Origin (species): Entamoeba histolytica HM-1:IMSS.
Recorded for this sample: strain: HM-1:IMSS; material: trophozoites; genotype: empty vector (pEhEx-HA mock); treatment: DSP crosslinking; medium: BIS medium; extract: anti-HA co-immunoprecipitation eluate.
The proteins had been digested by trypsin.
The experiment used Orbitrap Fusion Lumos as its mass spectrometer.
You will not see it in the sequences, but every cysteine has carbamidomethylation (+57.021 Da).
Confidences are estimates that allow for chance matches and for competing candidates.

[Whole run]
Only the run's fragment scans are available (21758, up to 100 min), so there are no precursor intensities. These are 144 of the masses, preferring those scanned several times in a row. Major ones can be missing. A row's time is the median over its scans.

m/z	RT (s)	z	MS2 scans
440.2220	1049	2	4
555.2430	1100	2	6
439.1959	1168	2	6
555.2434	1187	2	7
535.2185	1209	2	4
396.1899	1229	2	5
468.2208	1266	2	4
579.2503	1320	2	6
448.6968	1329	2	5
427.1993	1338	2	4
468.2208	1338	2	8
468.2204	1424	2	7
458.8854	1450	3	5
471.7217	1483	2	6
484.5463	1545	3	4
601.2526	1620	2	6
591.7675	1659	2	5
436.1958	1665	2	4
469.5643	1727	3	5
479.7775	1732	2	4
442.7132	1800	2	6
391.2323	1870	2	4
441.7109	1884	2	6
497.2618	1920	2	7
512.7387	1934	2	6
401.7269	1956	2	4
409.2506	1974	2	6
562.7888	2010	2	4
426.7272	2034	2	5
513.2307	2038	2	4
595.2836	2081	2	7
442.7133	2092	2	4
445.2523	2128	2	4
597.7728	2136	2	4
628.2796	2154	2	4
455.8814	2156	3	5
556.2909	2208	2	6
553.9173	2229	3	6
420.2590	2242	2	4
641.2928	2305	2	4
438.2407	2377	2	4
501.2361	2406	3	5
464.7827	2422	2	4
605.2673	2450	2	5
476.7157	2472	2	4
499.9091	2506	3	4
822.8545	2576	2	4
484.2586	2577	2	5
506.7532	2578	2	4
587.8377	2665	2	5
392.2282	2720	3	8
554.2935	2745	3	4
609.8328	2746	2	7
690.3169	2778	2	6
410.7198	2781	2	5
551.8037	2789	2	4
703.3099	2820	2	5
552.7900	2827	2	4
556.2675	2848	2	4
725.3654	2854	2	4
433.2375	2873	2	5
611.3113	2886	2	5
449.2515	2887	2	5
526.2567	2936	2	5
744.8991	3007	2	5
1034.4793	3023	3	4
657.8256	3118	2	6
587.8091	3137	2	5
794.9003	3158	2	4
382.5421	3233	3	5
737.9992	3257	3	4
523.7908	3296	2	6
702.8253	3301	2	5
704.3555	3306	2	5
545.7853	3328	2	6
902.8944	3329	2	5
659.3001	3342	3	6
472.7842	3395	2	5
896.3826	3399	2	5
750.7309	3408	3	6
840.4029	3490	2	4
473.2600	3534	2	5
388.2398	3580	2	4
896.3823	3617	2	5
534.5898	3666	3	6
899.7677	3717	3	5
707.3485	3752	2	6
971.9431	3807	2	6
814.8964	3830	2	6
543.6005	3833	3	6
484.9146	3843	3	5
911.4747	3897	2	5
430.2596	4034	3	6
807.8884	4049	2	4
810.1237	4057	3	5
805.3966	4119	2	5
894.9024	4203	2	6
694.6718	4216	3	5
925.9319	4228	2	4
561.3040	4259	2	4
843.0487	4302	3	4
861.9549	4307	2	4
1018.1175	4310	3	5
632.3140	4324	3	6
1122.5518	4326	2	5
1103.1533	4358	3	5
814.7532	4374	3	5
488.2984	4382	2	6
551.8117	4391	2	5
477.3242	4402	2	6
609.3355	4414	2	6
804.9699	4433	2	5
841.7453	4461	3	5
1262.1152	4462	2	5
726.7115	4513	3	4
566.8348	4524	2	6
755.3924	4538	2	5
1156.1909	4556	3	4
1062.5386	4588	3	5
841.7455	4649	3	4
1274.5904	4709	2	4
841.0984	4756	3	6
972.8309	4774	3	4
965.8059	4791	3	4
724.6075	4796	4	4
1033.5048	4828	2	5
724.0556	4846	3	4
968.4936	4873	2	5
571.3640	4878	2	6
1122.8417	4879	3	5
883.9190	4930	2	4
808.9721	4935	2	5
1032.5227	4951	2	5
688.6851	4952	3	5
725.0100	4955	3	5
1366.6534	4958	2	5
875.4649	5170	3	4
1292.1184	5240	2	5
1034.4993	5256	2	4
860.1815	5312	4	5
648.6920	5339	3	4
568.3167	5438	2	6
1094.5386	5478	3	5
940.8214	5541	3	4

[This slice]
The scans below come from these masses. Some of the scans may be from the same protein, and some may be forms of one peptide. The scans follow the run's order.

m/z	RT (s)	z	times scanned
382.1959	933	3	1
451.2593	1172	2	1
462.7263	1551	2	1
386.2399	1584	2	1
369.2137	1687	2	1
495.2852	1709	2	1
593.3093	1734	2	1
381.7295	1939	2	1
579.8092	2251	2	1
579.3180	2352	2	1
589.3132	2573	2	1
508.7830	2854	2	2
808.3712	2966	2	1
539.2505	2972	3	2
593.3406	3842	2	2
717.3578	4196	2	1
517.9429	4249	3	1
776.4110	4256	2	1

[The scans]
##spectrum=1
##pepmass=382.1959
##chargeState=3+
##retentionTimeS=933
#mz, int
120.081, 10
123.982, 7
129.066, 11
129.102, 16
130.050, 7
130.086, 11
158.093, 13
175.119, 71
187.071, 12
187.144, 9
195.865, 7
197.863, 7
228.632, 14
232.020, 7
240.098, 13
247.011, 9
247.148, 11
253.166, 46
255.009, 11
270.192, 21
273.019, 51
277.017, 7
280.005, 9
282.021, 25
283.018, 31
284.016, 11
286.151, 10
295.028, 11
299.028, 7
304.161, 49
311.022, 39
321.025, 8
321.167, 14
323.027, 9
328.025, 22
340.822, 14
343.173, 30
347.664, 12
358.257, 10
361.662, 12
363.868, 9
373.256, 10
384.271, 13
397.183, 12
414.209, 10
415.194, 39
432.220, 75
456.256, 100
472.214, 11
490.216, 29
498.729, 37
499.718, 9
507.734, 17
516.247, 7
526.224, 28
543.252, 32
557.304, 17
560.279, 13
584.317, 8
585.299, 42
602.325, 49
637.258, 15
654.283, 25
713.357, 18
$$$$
Assignment: IRADEQQER
Certainty: 99%
Fragment matches:
| m/z | ion |
|---|---|
| 158.093 | y1-NH3 |
| 175.119 | y1 |
| 187.071 | internal-AD |
| 228.632 | b4 2+ |
| 253.166 | b2-NH3 |
| 270.192 | b2 |
| 286.151 | y2-H2O |
| 304.161 | y2 |
| 343.173 | internal-RAD |
| 414.209 | y3-H2O |
| 415.194 | y3-NH3 |
| 432.220 | y3 |
| 456.256 | b4 |
| 472.214 | internal-RADE |
| 507.734 | y8-NH3 2+ |
| 516.247 | y8 2+ |
| 543.252 | y4-NH3 |
| 557.304 | a5 |
| 560.279 | y4 |
| 585.299 | b5 |
| 713.357 | b6 |

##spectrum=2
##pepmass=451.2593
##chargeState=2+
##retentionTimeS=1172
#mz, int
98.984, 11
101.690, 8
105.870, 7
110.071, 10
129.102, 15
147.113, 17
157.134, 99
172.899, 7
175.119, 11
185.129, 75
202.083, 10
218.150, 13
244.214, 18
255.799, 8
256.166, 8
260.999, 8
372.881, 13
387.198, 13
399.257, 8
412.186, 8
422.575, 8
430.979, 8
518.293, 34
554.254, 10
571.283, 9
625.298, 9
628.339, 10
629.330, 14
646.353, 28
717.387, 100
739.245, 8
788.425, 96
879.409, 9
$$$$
Assignment: IAAQSNVAK
Certainty: 99%
Fragment matches:
| m/z | ion |
|---|---|
| 129.102 | y1-H2O |
| 147.113 | y1 |
| 157.134 | a2 |
| 185.129 | b2 |
| 202.083 | internal-SN |
| 218.150 | y2 |
| 256.166 | b3 |
| 518.293 | y5 |
| 628.339 | y6-H2O |
| 629.330 | y6-NH3 |
| 646.353 | y6 |
| 717.387 | y7 |
| 788.425 | y8 |

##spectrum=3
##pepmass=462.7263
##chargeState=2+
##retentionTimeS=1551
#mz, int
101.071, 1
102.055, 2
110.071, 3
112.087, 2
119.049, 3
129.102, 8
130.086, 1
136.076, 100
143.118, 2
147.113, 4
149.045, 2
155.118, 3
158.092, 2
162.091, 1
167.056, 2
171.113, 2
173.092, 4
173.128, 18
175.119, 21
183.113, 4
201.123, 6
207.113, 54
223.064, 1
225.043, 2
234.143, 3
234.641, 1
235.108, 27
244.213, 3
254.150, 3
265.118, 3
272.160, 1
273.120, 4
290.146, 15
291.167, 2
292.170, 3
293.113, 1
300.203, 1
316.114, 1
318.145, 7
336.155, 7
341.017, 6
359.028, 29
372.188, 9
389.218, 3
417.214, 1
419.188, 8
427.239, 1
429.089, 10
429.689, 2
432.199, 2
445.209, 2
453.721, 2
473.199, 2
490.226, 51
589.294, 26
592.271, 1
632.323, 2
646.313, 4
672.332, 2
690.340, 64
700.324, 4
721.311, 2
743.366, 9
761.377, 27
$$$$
Assignment: YATVAEDR
Certainty: 99%
Fragment matches:
| m/z | ion |
|---|---|
| 102.055 | E immonium |
| 112.087 | R-NH3 immonium |
| 136.076 | Y immonium |
| 143.118 | internal-VA-CO |
| 158.092 | y1-NH3 |
| 171.113 | internal-VA |
| 173.092 | internal-AT |
| 173.128 | internal-TV-CO |
| 175.119 | y1 |
| 183.113 | internal-TV-H2O |
| 201.123 | internal-TV |
| 207.113 | a2 |
| 235.108 | b2 |
| 254.150 | internal-ATV-H2O |
| 272.160 | internal-ATV |
| 273.120 | y2-NH3 |
| 290.146 | y2 |
| 316.114 | internal-AED |
| 318.145 | b3-H2O |
| 336.155 | b3 |
| 372.188 | y7-H2O 2+ |
| 417.214 | b4-H2O |
| 419.188 | y3 |
| 453.721 | precursor-H2O 2+ |
| 473.199 | y4-NH3 |
| 490.226 | y4 |
| 589.294 | y5 |
| 672.332 | y6-H2O |
| 690.340 | y6 |
| 743.366 | y7-H2O |
| 761.377 | y7 |

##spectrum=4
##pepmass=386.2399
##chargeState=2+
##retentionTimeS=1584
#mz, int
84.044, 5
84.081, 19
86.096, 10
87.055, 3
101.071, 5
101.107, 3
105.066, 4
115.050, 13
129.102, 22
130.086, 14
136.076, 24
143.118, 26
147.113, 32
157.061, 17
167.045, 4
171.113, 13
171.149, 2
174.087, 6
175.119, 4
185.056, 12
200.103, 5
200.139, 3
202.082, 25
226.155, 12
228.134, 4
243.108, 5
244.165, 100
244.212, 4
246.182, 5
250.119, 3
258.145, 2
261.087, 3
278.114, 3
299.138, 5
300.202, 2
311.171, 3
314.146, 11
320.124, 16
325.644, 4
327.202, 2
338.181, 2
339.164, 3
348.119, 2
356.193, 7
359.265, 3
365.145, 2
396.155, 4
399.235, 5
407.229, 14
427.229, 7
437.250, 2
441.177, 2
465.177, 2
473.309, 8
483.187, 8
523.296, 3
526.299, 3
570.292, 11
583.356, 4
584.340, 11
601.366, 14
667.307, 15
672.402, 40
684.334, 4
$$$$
Assignment: VAQNIVK
Certainty: 99%
Fragment matches:
| m/z | ion |
|---|---|
| 84.044 | Q-NH3 immonium |
| 84.081 | K-NH3 immonium |
| 86.096 | L/I immonium |
| 87.055 | N immonium |
| 101.071 | Q immonium |
| 101.107 | K immonium |
| 129.102 | y1-H2O |
| 130.086 | y1-NH3 |
| 143.118 | a2 |
| 147.113 | y1 |
| 171.113 | b2 |
| 246.182 | y2 |
| 314.146 | internal-AQN |
| 327.202 | internal-NIV |
| 356.193 | internal-QNI |
| 359.265 | y3 |
| 427.229 | internal-AQNI |
| 473.309 | y4 |
| 526.299 | b5 |
| 584.340 | y5-NH3 |
| 601.366 | y5 |
| 672.402 | y6 |

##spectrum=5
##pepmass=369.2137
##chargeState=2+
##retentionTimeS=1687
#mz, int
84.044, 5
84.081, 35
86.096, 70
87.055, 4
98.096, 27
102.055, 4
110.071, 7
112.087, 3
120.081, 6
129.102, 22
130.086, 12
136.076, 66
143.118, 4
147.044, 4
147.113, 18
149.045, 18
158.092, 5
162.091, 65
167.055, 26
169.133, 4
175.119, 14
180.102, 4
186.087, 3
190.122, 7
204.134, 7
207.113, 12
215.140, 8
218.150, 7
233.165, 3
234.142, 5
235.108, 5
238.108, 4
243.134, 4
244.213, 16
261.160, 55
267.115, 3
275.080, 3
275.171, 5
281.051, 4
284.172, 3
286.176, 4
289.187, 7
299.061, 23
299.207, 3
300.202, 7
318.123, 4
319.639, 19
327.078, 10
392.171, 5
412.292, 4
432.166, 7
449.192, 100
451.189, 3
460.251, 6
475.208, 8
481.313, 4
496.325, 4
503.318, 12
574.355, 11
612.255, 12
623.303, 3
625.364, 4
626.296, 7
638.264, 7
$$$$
Assignment: YATLAAK
Certainty: 95%
Fragment matches:
| m/z | ion |
|---|---|
| 84.081 | K-NH3 immonium |
| 86.096 | L/I immonium |
| 129.102 | y1-H2O |
| 130.086 | y1-NH3 |
| 136.076 | Y immonium |
| 147.113 | y1 |
| 207.113 | a2 |
| 218.150 | y2 |
| 235.108 | b2 |
| 286.176 | internal-ATL |
| 289.187 | y3 |
| 503.318 | y5 |
| 574.355 | y6 |
Probable second peptide in the scan: KGILSM(+15.99)ANAGK (3+, m/z 369.21): y2 204.134, y3 275.171, b3 299.207, b4 412.292, y5 460.251

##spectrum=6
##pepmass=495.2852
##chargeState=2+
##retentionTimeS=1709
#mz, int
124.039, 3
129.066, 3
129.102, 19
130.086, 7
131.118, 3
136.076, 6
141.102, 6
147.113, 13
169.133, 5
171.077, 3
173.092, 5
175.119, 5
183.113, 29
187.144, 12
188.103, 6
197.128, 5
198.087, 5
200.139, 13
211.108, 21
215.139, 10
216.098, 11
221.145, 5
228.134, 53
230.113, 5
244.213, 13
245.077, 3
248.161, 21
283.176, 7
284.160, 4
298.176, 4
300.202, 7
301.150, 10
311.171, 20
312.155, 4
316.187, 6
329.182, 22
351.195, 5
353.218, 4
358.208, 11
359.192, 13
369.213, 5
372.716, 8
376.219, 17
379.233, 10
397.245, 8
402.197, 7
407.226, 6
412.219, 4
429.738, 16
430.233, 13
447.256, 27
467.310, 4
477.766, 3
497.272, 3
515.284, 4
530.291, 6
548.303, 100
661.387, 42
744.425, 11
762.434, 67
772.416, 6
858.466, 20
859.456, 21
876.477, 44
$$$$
Assignment: INTITAQTK
Certainty: 99%
Fragment matches:
| m/z | ion |
|---|---|
| 129.102 | y1-H2O |
| 130.086 | y1-NH3 |
| 147.113 | y1 |
| 173.092 | internal-TA |
| 187.144 | internal-TI-CO |
| 188.103 | internal-NT-CO |
| 197.128 | internal-TI-H2O |
| 198.087 | internal-NT-H2O |
| 200.139 | a2 |
| 211.108 | b2-NH3 |
| 215.139 | internal-TI |
| 216.098 | internal-NT |
| 228.134 | b2 |
| 230.113 | internal-QT |
| 248.161 | y2 |
| 298.176 | internal-TIT-H2O |
| 301.150 | internal-TAQ |
| 311.171 | b3-H2O |
| 312.155 | b3-NH3 |
| 316.187 | internal-TIT |
| 329.182 | b3 |
| 358.208 | y3-H2O |
| 359.192 | y3-NH3 |
| 372.716 | y7-H2O 2+ |
| 376.219 | y3 |
| 402.197 | internal-TAQT |
| 429.738 | y8-H2O 2+ |
| 430.233 | y4-NH3 |
| 447.256 | y4 |
| 530.291 | y5-H2O |
| 548.303 | y5 |
| 661.387 | y6 |
| 744.425 | y7-H2O |
| 762.434 | y7 |
| 858.466 | y8-H2O |
| 859.456 | y8-NH3 |
| 876.477 | y8 |

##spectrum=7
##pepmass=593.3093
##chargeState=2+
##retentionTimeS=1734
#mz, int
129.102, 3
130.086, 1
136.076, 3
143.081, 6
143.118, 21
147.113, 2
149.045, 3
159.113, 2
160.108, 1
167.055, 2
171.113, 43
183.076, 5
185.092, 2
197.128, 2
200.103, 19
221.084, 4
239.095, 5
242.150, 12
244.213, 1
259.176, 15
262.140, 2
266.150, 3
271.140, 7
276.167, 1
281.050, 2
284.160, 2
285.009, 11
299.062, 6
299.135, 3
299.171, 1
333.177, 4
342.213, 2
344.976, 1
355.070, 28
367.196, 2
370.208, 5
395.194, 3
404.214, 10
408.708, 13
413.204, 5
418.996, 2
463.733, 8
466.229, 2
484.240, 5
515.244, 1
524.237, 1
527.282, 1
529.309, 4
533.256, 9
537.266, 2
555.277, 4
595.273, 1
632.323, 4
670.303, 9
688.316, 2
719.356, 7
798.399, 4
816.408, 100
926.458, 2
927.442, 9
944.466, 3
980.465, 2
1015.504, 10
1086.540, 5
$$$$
Assignment: VAAQPSVEAADK
Certainty: 99%
Fragment matches:
| m/z | ion |
|---|---|
| 129.102 | y1-H2O |
| 130.086 | y1-NH3 |
| 143.081 | internal-AA |
| 143.118 | a2 |
| 147.113 | y1 |
| 171.113 | b2 |
| 185.092 | internal-PS |
| 200.103 | internal-AQ |
| 242.150 | b3 |
| 262.140 | y2 |
| 266.150 | internal-PSV-H2O |
| 271.140 | internal-AAQ |
| 284.160 | internal-PSV |
| 333.177 | y3 |
| 342.213 | a4 |
| 370.208 | b4 |
| 404.214 | y4 |
| 408.708 | y8 2+ |
| 413.204 | internal-PSVE |
| 463.733 | y9-H2O 2+ |
| 484.240 | internal-PSVEA |
| 515.244 | y5-H2O |
| 533.256 | y5 |
| 537.266 | b6-NH3 |
| 555.277 | internal-PSVEAA |
| 632.323 | y6 |
| 719.356 | y7 |
| 798.399 | y8-H2O |
| 816.408 | y8 |
| 926.458 | y9-H2O |
| 927.442 | y9-NH3 |
| 944.466 | y9 |
| 1015.504 | y10 |
| 1086.540 | y11 |

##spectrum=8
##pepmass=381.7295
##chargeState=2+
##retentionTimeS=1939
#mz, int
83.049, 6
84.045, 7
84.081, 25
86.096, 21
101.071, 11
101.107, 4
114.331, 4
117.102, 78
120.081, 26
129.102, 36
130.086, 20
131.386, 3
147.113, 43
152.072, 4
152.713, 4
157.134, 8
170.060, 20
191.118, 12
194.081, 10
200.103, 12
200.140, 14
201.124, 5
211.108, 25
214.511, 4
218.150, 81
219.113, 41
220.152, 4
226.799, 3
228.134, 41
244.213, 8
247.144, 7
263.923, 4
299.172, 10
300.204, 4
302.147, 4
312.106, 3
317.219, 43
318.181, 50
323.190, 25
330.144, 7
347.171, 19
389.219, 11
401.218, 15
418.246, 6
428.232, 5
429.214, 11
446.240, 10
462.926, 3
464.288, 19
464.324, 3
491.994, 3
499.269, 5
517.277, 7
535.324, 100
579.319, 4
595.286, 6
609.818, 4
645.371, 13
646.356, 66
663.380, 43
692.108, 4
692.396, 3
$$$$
Assignment: VQAFVAK
Certainty: 99%
Fragment matches:
| m/z | ion |
|---|---|
| 84.045 | Q-NH3 immonium |
| 84.081 | K-NH3 immonium |
| 101.071 | Q immonium |
| 101.107 | K immonium |
| 120.081 | F immonium |
| 129.102 | y1-H2O |
| 130.086 | y1-NH3 |
| 147.113 | y1 |
| 191.118 | internal-AF-CO |
| 200.103 | internal-QA |
| 200.140 | a2 |
| 201.124 | y2-NH3 |
| 211.108 | b2-NH3 |
| 218.150 | y2 |
| 219.113 | internal-AF |
| 228.134 | b2 |
| 247.144 | internal-FV |
| 299.172 | b3 |
| 317.219 | y3 |
| 318.181 | internal-AFV |
| 347.171 | internal-QAF |
| 389.219 | internal-AFVA |
| 418.246 | a4 |
| 428.232 | b4-H2O |
| 429.214 | b4-NH3 |
| 446.240 | b4 |
| 464.288 | y4 |
| 535.324 | y5 |
| 646.356 | y6-NH3 |
| 663.380 | y6 |

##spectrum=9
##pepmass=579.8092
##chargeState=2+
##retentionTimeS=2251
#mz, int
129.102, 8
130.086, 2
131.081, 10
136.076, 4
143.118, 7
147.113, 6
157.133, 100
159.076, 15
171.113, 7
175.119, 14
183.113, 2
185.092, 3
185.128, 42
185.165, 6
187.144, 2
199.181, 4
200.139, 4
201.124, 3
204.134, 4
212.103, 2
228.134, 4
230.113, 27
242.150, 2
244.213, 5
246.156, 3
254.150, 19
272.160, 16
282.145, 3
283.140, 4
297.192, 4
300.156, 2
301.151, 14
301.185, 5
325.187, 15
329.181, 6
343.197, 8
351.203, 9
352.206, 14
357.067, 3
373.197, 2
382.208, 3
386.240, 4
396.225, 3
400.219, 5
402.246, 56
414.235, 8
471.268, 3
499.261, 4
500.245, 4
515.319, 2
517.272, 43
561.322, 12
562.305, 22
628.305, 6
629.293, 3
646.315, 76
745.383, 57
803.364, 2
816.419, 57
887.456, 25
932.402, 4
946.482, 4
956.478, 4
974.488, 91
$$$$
Assignment: AISAAVEN(+0.98)GVAR
Certainty: 99%
Fragment matches:
| m/z | ion |
|---|---|
| 131.081 | internal-SA-CO |
| 143.118 | internal-AV-CO |
| 157.133 | a2 |
| 159.076 | internal-SA |
| 171.113 | internal-AV |
| 175.119 | y1 |
| 183.113 | internal-IS-H2O |
| 185.128 | b2 |
| 201.124 | internal-IS |
| 212.103 | internal-SAA-H2O |
| 228.134 | internal-GVA |
| 230.113 | internal-SAA |
| 242.150 | internal-AAV |
| 246.156 | y2 |
| 254.150 | b3-H2O |
| 272.160 | b3 |
| 282.145 | internal-AVE-H2O |
| 300.156 | internal-AVE |
| 325.187 | b4-H2O |
| 329.181 | internal-SAAV |
| 343.197 | b4 |
| 373.197 | y7 2+ |
| 386.240 | a5 |
| 396.225 | b5-H2O |
| 402.246 | y4 |
| 414.235 | b5 |
| 500.245 | y5-NH3 |
| 517.272 | y5 |
| 628.305 | y6-H2O |
| 629.293 | y6-NH3 |
| 646.315 | y6 |
| 745.383 | y7 |
| 816.419 | y8 |
| 887.456 | y9 |
| 956.478 | y10-H2O |
| 974.488 | y10 |

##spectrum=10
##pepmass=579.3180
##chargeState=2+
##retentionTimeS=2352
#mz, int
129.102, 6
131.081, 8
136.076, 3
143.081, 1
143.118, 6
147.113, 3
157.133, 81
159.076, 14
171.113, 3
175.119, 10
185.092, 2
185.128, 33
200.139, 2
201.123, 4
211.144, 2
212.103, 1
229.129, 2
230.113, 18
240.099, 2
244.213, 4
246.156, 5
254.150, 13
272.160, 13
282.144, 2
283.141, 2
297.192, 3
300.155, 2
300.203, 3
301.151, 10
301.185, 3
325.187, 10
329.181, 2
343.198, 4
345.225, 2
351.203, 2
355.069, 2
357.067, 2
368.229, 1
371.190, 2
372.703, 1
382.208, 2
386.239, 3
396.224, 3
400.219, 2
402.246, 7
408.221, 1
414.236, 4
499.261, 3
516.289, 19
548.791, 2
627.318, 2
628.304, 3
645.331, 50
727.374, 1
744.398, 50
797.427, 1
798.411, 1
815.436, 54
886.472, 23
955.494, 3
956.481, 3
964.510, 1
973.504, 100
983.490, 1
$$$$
Compared with scan 9, this peptide measures about 0.98 Da lighter. The peaks in common include that scan's b2, b3, b4, b5, y1, y2 and y4. Shifted by that mass, divided by the ion's charge: that scan's y5 to 516.289, y6 to 645.331, y7 to 744.398, y7 2+ to 372.703, y8 to 815.436.
Assignment: AISAAVENGVAR
Certainty: 99%
Fragment matches:
| m/z | ion |
|---|---|
| 131.081 | internal-SA-CO |
| 143.081 | internal-AA |
| 143.118 | internal-AV-CO |
| 157.133 | a2 |
| 159.076 | internal-SA |
| 171.113 | internal-AV |
| 175.119 | y1 |
| 185.128 | b2 |
| 201.123 | internal-IS |
| 212.103 | internal-SAA-H2O |
| 229.129 | y2-NH3 |
| 230.113 | internal-SAA |
| 246.156 | y2 |
| 254.150 | b3-H2O |
| 272.160 | b3 |
| 282.144 | internal-AVE-H2O |
| 300.155 | internal-AVE |
| 325.187 | b4-H2O |
| 329.181 | internal-SAAV |
| 343.198 | b4 |
| 345.225 | y3 |
| 371.190 | internal-AAVE |
| 372.703 | y7 2+ |
| 386.239 | a5 |
| 396.224 | b5-H2O |
| 402.246 | y4 |
| 408.221 | y8 2+ |
| 414.236 | b5 |
| 499.261 | y5-NH3 |
| 516.289 | y5 |
| 627.318 | y6-H2O |
| 628.304 | y6-NH3 |
| 645.331 | y6 |
| 727.374 | y7-NH3 |
| 744.398 | y7 |
| 797.427 | y8-H2O |
| 798.411 | y8-NH3 |
| 815.436 | y8 |
| 886.472 | y9 |
| 955.494 | y10-H2O |
| 956.481 | y10-NH3 |
| 973.504 | y10 |

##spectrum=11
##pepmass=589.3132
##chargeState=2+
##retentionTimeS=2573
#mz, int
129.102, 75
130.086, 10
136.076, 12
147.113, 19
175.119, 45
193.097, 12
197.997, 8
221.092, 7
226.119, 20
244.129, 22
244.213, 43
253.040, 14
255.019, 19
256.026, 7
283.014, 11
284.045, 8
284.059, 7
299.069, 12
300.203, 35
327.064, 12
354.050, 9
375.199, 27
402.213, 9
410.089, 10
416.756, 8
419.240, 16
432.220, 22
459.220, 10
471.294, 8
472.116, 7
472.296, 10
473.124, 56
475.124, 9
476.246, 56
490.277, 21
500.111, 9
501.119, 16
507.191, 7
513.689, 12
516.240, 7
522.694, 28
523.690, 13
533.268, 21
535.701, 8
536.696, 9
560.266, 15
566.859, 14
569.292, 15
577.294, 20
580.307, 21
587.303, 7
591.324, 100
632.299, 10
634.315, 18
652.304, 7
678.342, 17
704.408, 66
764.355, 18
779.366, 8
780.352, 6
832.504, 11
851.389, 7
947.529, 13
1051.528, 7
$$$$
Assignment: ETDKITAPFR
Certainty: 99%
Fragment matches:
| m/z | ion |
|---|---|
| 175.119 | y1 |
| 402.213 | y3-NH3 |
| 416.756 | y7 2+ |
| 419.240 | y3 |
| 490.277 | y4 |
| 569.292 | b5-H2O |
| 580.307 | precursor-H2O 2+ |
| 587.303 | b5 |
| 591.324 | y5 |
| 704.408 | y6 |
| 832.504 | y7 |
| 947.529 | y8 |

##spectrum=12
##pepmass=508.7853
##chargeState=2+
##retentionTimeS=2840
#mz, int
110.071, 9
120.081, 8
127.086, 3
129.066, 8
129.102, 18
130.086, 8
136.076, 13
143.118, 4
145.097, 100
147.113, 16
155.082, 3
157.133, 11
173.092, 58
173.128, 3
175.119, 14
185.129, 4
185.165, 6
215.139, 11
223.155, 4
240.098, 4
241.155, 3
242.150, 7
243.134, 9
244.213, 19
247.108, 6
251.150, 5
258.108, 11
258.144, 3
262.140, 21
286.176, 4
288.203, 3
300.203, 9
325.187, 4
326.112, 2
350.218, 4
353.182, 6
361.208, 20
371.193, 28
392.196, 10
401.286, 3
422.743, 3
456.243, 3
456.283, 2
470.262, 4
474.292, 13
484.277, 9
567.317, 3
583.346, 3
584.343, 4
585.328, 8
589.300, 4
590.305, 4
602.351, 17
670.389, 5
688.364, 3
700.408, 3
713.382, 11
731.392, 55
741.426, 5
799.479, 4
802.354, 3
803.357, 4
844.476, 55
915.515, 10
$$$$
Assignment: TAIEQIVDK
Certainty: 99%
Fragment matches:
| m/z | ion |
|---|---|
| 129.102 | y1-H2O |
| 130.086 | y1-NH3 |
| 145.097 | a2 |
| 147.113 | y1 |
| 155.082 | b2-H2O |
| 157.133 | internal-AI-CO |
| 173.092 | b2 |
| 185.129 | internal-AI |
| 215.139 | internal-IE-CO |
| 240.098 | internal-EQ-H2O |
| 242.150 | internal-QI |
| 243.134 | internal-IE |
| 258.108 | internal-EQ |
| 262.140 | y2 |
| 286.176 | b3 |
| 353.182 | internal-IEQ-H2O |
| 361.208 | y3 |
| 371.193 | internal-IEQ |
| 422.743 | y7 2+ |
| 456.243 | internal-QIVD |
| 456.283 | y4-H2O |
| 470.262 | internal-EQIV |
| 474.292 | y4 |
| 484.277 | internal-IEQI |
| 584.343 | y5-H2O |
| 585.328 | y5-NH3 |
| 602.351 | y5 |
| 713.382 | y6-H2O |
| 731.392 | y6 |
| 844.476 | y7 |
| 915.515 | y8 |

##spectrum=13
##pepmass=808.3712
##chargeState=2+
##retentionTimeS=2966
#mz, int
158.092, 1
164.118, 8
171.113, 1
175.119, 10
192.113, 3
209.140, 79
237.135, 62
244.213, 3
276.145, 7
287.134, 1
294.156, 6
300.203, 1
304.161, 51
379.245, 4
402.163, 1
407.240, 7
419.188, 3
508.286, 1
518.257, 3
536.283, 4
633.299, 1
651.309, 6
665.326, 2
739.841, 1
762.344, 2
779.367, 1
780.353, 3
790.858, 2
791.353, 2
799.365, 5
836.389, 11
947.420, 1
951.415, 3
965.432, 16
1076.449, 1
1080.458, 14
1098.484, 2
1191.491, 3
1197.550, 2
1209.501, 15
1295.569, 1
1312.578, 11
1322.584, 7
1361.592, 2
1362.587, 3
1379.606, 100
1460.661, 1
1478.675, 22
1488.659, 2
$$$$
Assignment: HVGLEDEGNFVDER
Certainty: 99%
Fragment matches:
| m/z | ion |
|---|---|
| 158.092 | y1-NH3 |
| 171.113 | internal-GL |
| 175.119 | y1 |
| 209.140 | a2 |
| 237.135 | b2 |
| 276.145 | b3-H2O |
| 287.134 | y2-NH3 |
| 294.156 | b3 |
| 304.161 | y2 |
| 379.245 | a4 |
| 402.163 | y3-NH3 |
| 407.240 | b4 |
| 419.188 | y3 |
| 508.286 | a5 |
| 518.257 | y4 |
| 536.283 | b5 |
| 633.299 | b6-H2O |
| 651.309 | b6 |
| 665.326 | y5 |
| 739.841 | y13 2+ |
| 762.344 | b7-H2O |
| 779.367 | y6 |
| 780.353 | b7 |
| 799.365 | precursor-H2O 2+ |
| 836.389 | y7 |
| 947.420 | y8-H2O |
| 951.415 | b9 |
| 965.432 | y8 |
| 1080.458 | y9 |
| 1098.484 | b10 |
| 1191.491 | y10-H2O |
| 1197.550 | b11 |
| 1209.501 | y10 |
| 1312.578 | b12 |
| 1322.584 | y11 |
| 1361.592 | y12-H2O |
| 1362.587 | y12-NH3 |
| 1379.606 | y12 |
| 1460.661 | y13-H2O |
| 1478.675 | y13 |

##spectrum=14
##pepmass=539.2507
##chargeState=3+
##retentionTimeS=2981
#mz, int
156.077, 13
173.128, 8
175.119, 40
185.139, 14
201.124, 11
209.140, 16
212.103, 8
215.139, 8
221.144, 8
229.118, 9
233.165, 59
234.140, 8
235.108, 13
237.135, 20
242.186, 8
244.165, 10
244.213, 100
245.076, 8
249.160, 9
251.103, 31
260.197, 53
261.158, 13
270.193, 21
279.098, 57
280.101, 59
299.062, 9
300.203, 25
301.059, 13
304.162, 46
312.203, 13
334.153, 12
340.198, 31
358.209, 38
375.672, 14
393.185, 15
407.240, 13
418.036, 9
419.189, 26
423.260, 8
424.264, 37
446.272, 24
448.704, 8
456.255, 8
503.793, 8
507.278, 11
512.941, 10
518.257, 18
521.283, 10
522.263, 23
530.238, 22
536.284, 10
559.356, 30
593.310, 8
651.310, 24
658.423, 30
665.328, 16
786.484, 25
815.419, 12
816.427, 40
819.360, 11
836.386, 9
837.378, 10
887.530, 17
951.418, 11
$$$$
Same neutral mass as scan 13, in a different charge state and at about the same time. Shared peaks include that scan's b6, b9, y1, y2, y3, y4, y5 and y7.
Assignment: HVGLEDEGNFVDER
Certainty: 99%
Fragment matches:
| m/z | ion |
|---|---|
| 175.119 | y1 |
| 209.140 | a2 |
| 237.135 | b2 |
| 304.162 | y2 |
| 407.240 | b4 |
| 419.189 | y3 |
| 518.257 | y4 |
| 536.284 | b5 |
| 651.310 | b6 |
| 665.328 | y5 |
| 819.360 | b8-H2O |
| 836.386 | y7 |
| 837.378 | b8 |
| 951.418 | b9 |

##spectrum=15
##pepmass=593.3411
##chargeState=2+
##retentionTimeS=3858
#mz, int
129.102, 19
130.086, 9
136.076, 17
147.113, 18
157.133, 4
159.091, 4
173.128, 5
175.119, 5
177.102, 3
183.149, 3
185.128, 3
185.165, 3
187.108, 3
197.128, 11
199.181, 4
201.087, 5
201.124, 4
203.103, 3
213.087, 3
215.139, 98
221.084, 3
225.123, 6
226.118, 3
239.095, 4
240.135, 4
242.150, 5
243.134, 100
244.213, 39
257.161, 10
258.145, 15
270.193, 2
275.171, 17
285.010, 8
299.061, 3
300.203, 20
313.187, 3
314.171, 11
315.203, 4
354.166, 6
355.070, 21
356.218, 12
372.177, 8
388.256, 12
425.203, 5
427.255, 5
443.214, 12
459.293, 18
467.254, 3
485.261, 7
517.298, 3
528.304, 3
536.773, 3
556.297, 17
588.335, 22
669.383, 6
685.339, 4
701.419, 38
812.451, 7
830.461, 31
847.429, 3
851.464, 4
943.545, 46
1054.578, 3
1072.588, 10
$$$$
Assignment: LELEIEAIQK
Certainty: 99%
Fragment matches:
| m/z | ion |
|---|---|
| 129.102 | y1-H2O |
| 130.086 | y1-NH3 |
| 147.113 | y1 |
| 157.133 | internal-AI-CO |
| 185.128 | internal-AI |
| 201.087 | internal-EA |
| 215.139 | a2 |
| 225.123 | b2-H2O |
| 242.150 | internal-IQ |
| 243.134 | b2 |
| 257.161 | y2-H2O |
| 258.145 | y2-NH3 |
| 275.171 | y2 |
| 313.187 | internal-AIQ |
| 314.171 | internal-IEA |
| 354.166 | internal-ELE-H2O |
| 356.218 | b3 |
| 372.177 | internal-ELE |
| 388.256 | y3 |
| 427.255 | internal-IEAI |
| 443.214 | internal-EIEA |
| 459.293 | y4 |
| 467.254 | b4-H2O |
| 485.261 | b4 |
| 588.335 | y5 |
| 701.419 | y6 |
| 812.451 | y7-H2O |
| 830.461 | y7 |
| 943.545 | y8 |
| 1054.578 | y9-H2O |
| 1072.588 | y9 |

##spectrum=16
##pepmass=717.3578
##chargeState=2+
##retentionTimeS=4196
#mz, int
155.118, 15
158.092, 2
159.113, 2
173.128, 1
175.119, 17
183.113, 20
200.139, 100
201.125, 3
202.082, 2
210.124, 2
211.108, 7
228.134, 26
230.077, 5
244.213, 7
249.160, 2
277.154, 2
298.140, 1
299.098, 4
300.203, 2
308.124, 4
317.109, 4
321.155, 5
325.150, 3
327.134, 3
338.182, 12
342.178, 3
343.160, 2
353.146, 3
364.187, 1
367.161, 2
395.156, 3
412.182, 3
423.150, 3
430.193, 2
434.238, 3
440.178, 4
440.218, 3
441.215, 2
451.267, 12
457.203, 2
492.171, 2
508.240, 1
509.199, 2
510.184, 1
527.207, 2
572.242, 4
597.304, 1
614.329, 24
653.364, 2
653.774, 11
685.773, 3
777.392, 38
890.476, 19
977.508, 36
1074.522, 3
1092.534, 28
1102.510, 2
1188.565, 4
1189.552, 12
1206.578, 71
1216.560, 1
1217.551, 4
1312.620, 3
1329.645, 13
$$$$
Assignment: NLNDSLYYLYR
Certainty: 99%
Fragment matches:
| m/z | ion |
|---|---|
| 158.092 | y1-NH3 |
| 173.128 | internal-SL-CO |
| 175.119 | y1 |
| 183.113 | internal-SL-H2O |
| 200.139 | a2 |
| 201.125 | internal-SL |
| 202.082 | internal-ND-CO |
| 210.124 | b2-H2O |
| 211.108 | b2-NH3 |
| 228.134 | b2 |
| 230.077 | internal-ND |
| 249.160 | internal-LY-CO |
| 277.154 | internal-LY |
| 299.098 | internal-NDS-H2O |
| 317.109 | internal-NDS |
| 321.155 | y2-NH3 |
| 325.150 | b3-NH3 |
| 327.134 | internal-YY |
| 338.182 | y2 |
| 342.178 | b3 |
| 343.160 | internal-LND |
| 364.187 | internal-SLY |
| 430.193 | internal-LNDS |
| 434.238 | y3-NH3 |
| 440.178 | b4-NH3 |
| 440.218 | internal-LYY |
| 451.267 | y3 |
| 457.203 | b4 |
| 527.207 | b5-NH3 |
| 597.304 | y4-NH3 |
| 614.329 | y4 |
| 777.392 | y5 |
| 890.476 | y6 |
| 977.508 | y7 |
| 1074.522 | y8-H2O |
| 1092.534 | y8 |
| 1188.565 | y9-H2O |
| 1189.552 | y9-NH3 |
| 1206.578 | y9 |

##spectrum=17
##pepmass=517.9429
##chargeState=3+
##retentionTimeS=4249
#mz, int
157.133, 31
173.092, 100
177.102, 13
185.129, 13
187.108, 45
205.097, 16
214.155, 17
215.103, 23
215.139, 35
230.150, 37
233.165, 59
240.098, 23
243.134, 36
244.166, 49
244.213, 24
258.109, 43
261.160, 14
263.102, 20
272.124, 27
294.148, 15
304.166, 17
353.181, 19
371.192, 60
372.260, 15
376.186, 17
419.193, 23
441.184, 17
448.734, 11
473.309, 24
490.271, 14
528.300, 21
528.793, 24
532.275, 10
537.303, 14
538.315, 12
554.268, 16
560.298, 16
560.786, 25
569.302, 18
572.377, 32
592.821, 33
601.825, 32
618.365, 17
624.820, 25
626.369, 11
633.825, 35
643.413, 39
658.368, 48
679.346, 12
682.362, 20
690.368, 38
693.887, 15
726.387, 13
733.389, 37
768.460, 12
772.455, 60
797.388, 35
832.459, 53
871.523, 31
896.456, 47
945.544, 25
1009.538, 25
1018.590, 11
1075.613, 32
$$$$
Relative to scan 12, this peptide measures about 535.25 Da heavier. The peaks in common include that scan's b2. Moved by the same mass, divided by the ion's charge: that scan's y1 to 682.362 (y5 here), y2 to 797.388 (y6 here), y3 to 896.456 (y7 here), y4 to 1009.538 (y8 here), y7 2+ to 690.368 (y11 2+ here).
Assignment: TAIEQIVDKLM(+15.99)M(+15.99)K
Certainty: 99%
Fragment matches:
| m/z | ion |
|---|---|
| 173.092 | b2 |
| 230.150 | y2-CH4SO |
| 294.148 | y2 |
| 353.181 | internal-IEQ-H2O |
| 371.192 | internal-IEQ |
| 441.184 | y3 |
| 448.734 | y7 2+ |
| 490.271 | y4-CH4SO |
| 537.303 | y9-CH4SO 2+ |
| 554.268 | y4 |
| 560.298 | y9-H2O 2+ |
| 560.786 | y9-NH3 2+ |
| 569.302 | y9 2+ |
| 601.825 | y10-CH4SO 2+ |
| 618.365 | y5-CH4SO |
| 624.820 | y10-H2O 2+ |
| 633.825 | y10 2+ |
| 658.368 | y11-CH4SO 2+ |
| 682.362 | y5 |
| 690.368 | y11 2+ |
| 733.389 | y6-CH4SO |
| 797.388 | y6 |
| 832.459 | y7-CH4SO |
| 896.456 | y7 |
| 945.544 | y8-CH4SO |
| 1009.538 | y8 |
Probable second peptide in the scan: IFDVGFVEAVTKPK (3+, m/z 517.29): y2 244.166, b2 261.160, y3 372.260, b3 376.186, y4 473.309, b5 532.275, y5 572.377, y6 643.413, b6 679.346, y7 772.455, y8 871.523, y9 1018.590, y10 1075.613

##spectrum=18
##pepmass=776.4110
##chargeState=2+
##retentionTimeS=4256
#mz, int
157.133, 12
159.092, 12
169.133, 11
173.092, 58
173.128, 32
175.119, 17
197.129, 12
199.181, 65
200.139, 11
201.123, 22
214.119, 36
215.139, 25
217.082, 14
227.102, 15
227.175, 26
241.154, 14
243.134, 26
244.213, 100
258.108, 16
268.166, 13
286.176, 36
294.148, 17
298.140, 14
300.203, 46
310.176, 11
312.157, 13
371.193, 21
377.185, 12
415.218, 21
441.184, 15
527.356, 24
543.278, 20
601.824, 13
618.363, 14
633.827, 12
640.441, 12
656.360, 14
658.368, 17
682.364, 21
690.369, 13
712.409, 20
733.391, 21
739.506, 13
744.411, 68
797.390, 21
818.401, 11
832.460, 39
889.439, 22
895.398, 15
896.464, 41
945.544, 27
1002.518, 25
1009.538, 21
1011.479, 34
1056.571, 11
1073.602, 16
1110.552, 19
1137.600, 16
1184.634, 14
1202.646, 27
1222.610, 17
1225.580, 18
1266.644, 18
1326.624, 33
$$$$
Same neutral mass as scan 17, in a different charge state and at about the same time. Recurring here: scan 17's y2, y3, y5, y6, y7, y8, y10 2+ and y11 2+.
Assignment: TAIEQIVDKLM(+15.99)M(+15.99)K
Certainty: 99%
Fragment matches:
| m/z | ion |
|---|---|
| 173.092 | b2 |
| 268.166 | b3-H2O |
| 286.176 | b3 |
| 294.148 | y2 |
| 371.193 | internal-IEQ |
| 377.185 | y3-CH4SO |
| 415.218 | b4 |
| 441.184 | y3 |
| 543.278 | b5 |
| 601.824 | y10-CH4SO 2+ |
| 618.363 | y5-CH4SO |
| 633.827 | y10 2+ |
| 656.360 | b6 |
| 658.368 | y11-CH4SO 2+ |
| 682.364 | y5 |
| 690.369 | y11 2+ |
| 733.391 | y6-CH4SO |
| 744.411 | precursor-CH4SO 2+ |
| 797.390 | y6 |
| 832.460 | y7-CH4SO |
| 896.464 | y7 |
| 945.544 | y8-CH4SO |
| 1009.538 | y8 |
| 1073.602 | y9-CH4SO |
| 1137.600 | y9 |
| 1202.646 | y10-CH4SO |
| 1266.644 | y10 |

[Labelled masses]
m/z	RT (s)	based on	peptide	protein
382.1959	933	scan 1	IRADEQQER	Uncharacterized protein (C4M2R6)
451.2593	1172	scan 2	IAAQSNVAK	Uncharacterized protein (C4M2R6)
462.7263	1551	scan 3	YATVAEDR	Uncharacterized protein (C4M2R6)
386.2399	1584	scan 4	VAQNIVK	Uncharacterized protein (C4M2R6)
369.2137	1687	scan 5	YATLAAK	Uncharacterized protein (C4M2R6)
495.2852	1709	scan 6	INTITAQTK	Uncharacterized protein (C4M2R6)
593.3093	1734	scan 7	VAAQPSVEAADK	Uncharacterized protein (C4M2R6)
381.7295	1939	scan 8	VQAFVAK	Uncharacterized protein (C4M2R6)
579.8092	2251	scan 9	AISAAVEN(+0.98)GVAR	Uncharacterized protein (C4M2R6)
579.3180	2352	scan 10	AISAAVENGVAR	Uncharacterized protein (C4M2R6)
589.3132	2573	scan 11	ETDKITAPFR	Uncharacterized protein (C4M2R6)
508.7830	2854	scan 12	TAIEQIVDK	Uncharacterized protein (C4M2R6)
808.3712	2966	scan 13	HVGLEDEGNFVDER	Uncharacterized protein (C4M2R6)
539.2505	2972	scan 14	HVGLEDEGNFVDER	Uncharacterized protein (C4M2R6)
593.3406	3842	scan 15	LELEIEAIQK	Uncharacterized protein (C4M2R6)
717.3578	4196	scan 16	NLNDSLYYLYR	Uncharacterized protein (C4M2R6)
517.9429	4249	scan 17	TAIEQIVDKLM(+15.99)M(+15.99)K	Uncharacterized protein (C4M2R6)
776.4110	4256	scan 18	TAIEQIVDKLM(+15.99)M(+15.99)K	Uncharacterized protein (C4M2R6)

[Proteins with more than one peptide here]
- Scans 1, 2, 3, 4, 5, 6, 7, 8, 9, 10, 11, 12, 13, 14, 15, 16, 17 and 18: 15 peptides of Uncharacterized protein (EHI_160980, C4M2R6). These scans cover residues 31-39, 45-64, 68-75, 78-87, 106-115, 127-140, 158-173, 185-191, 207-218 and 227-258 of its 304 residues.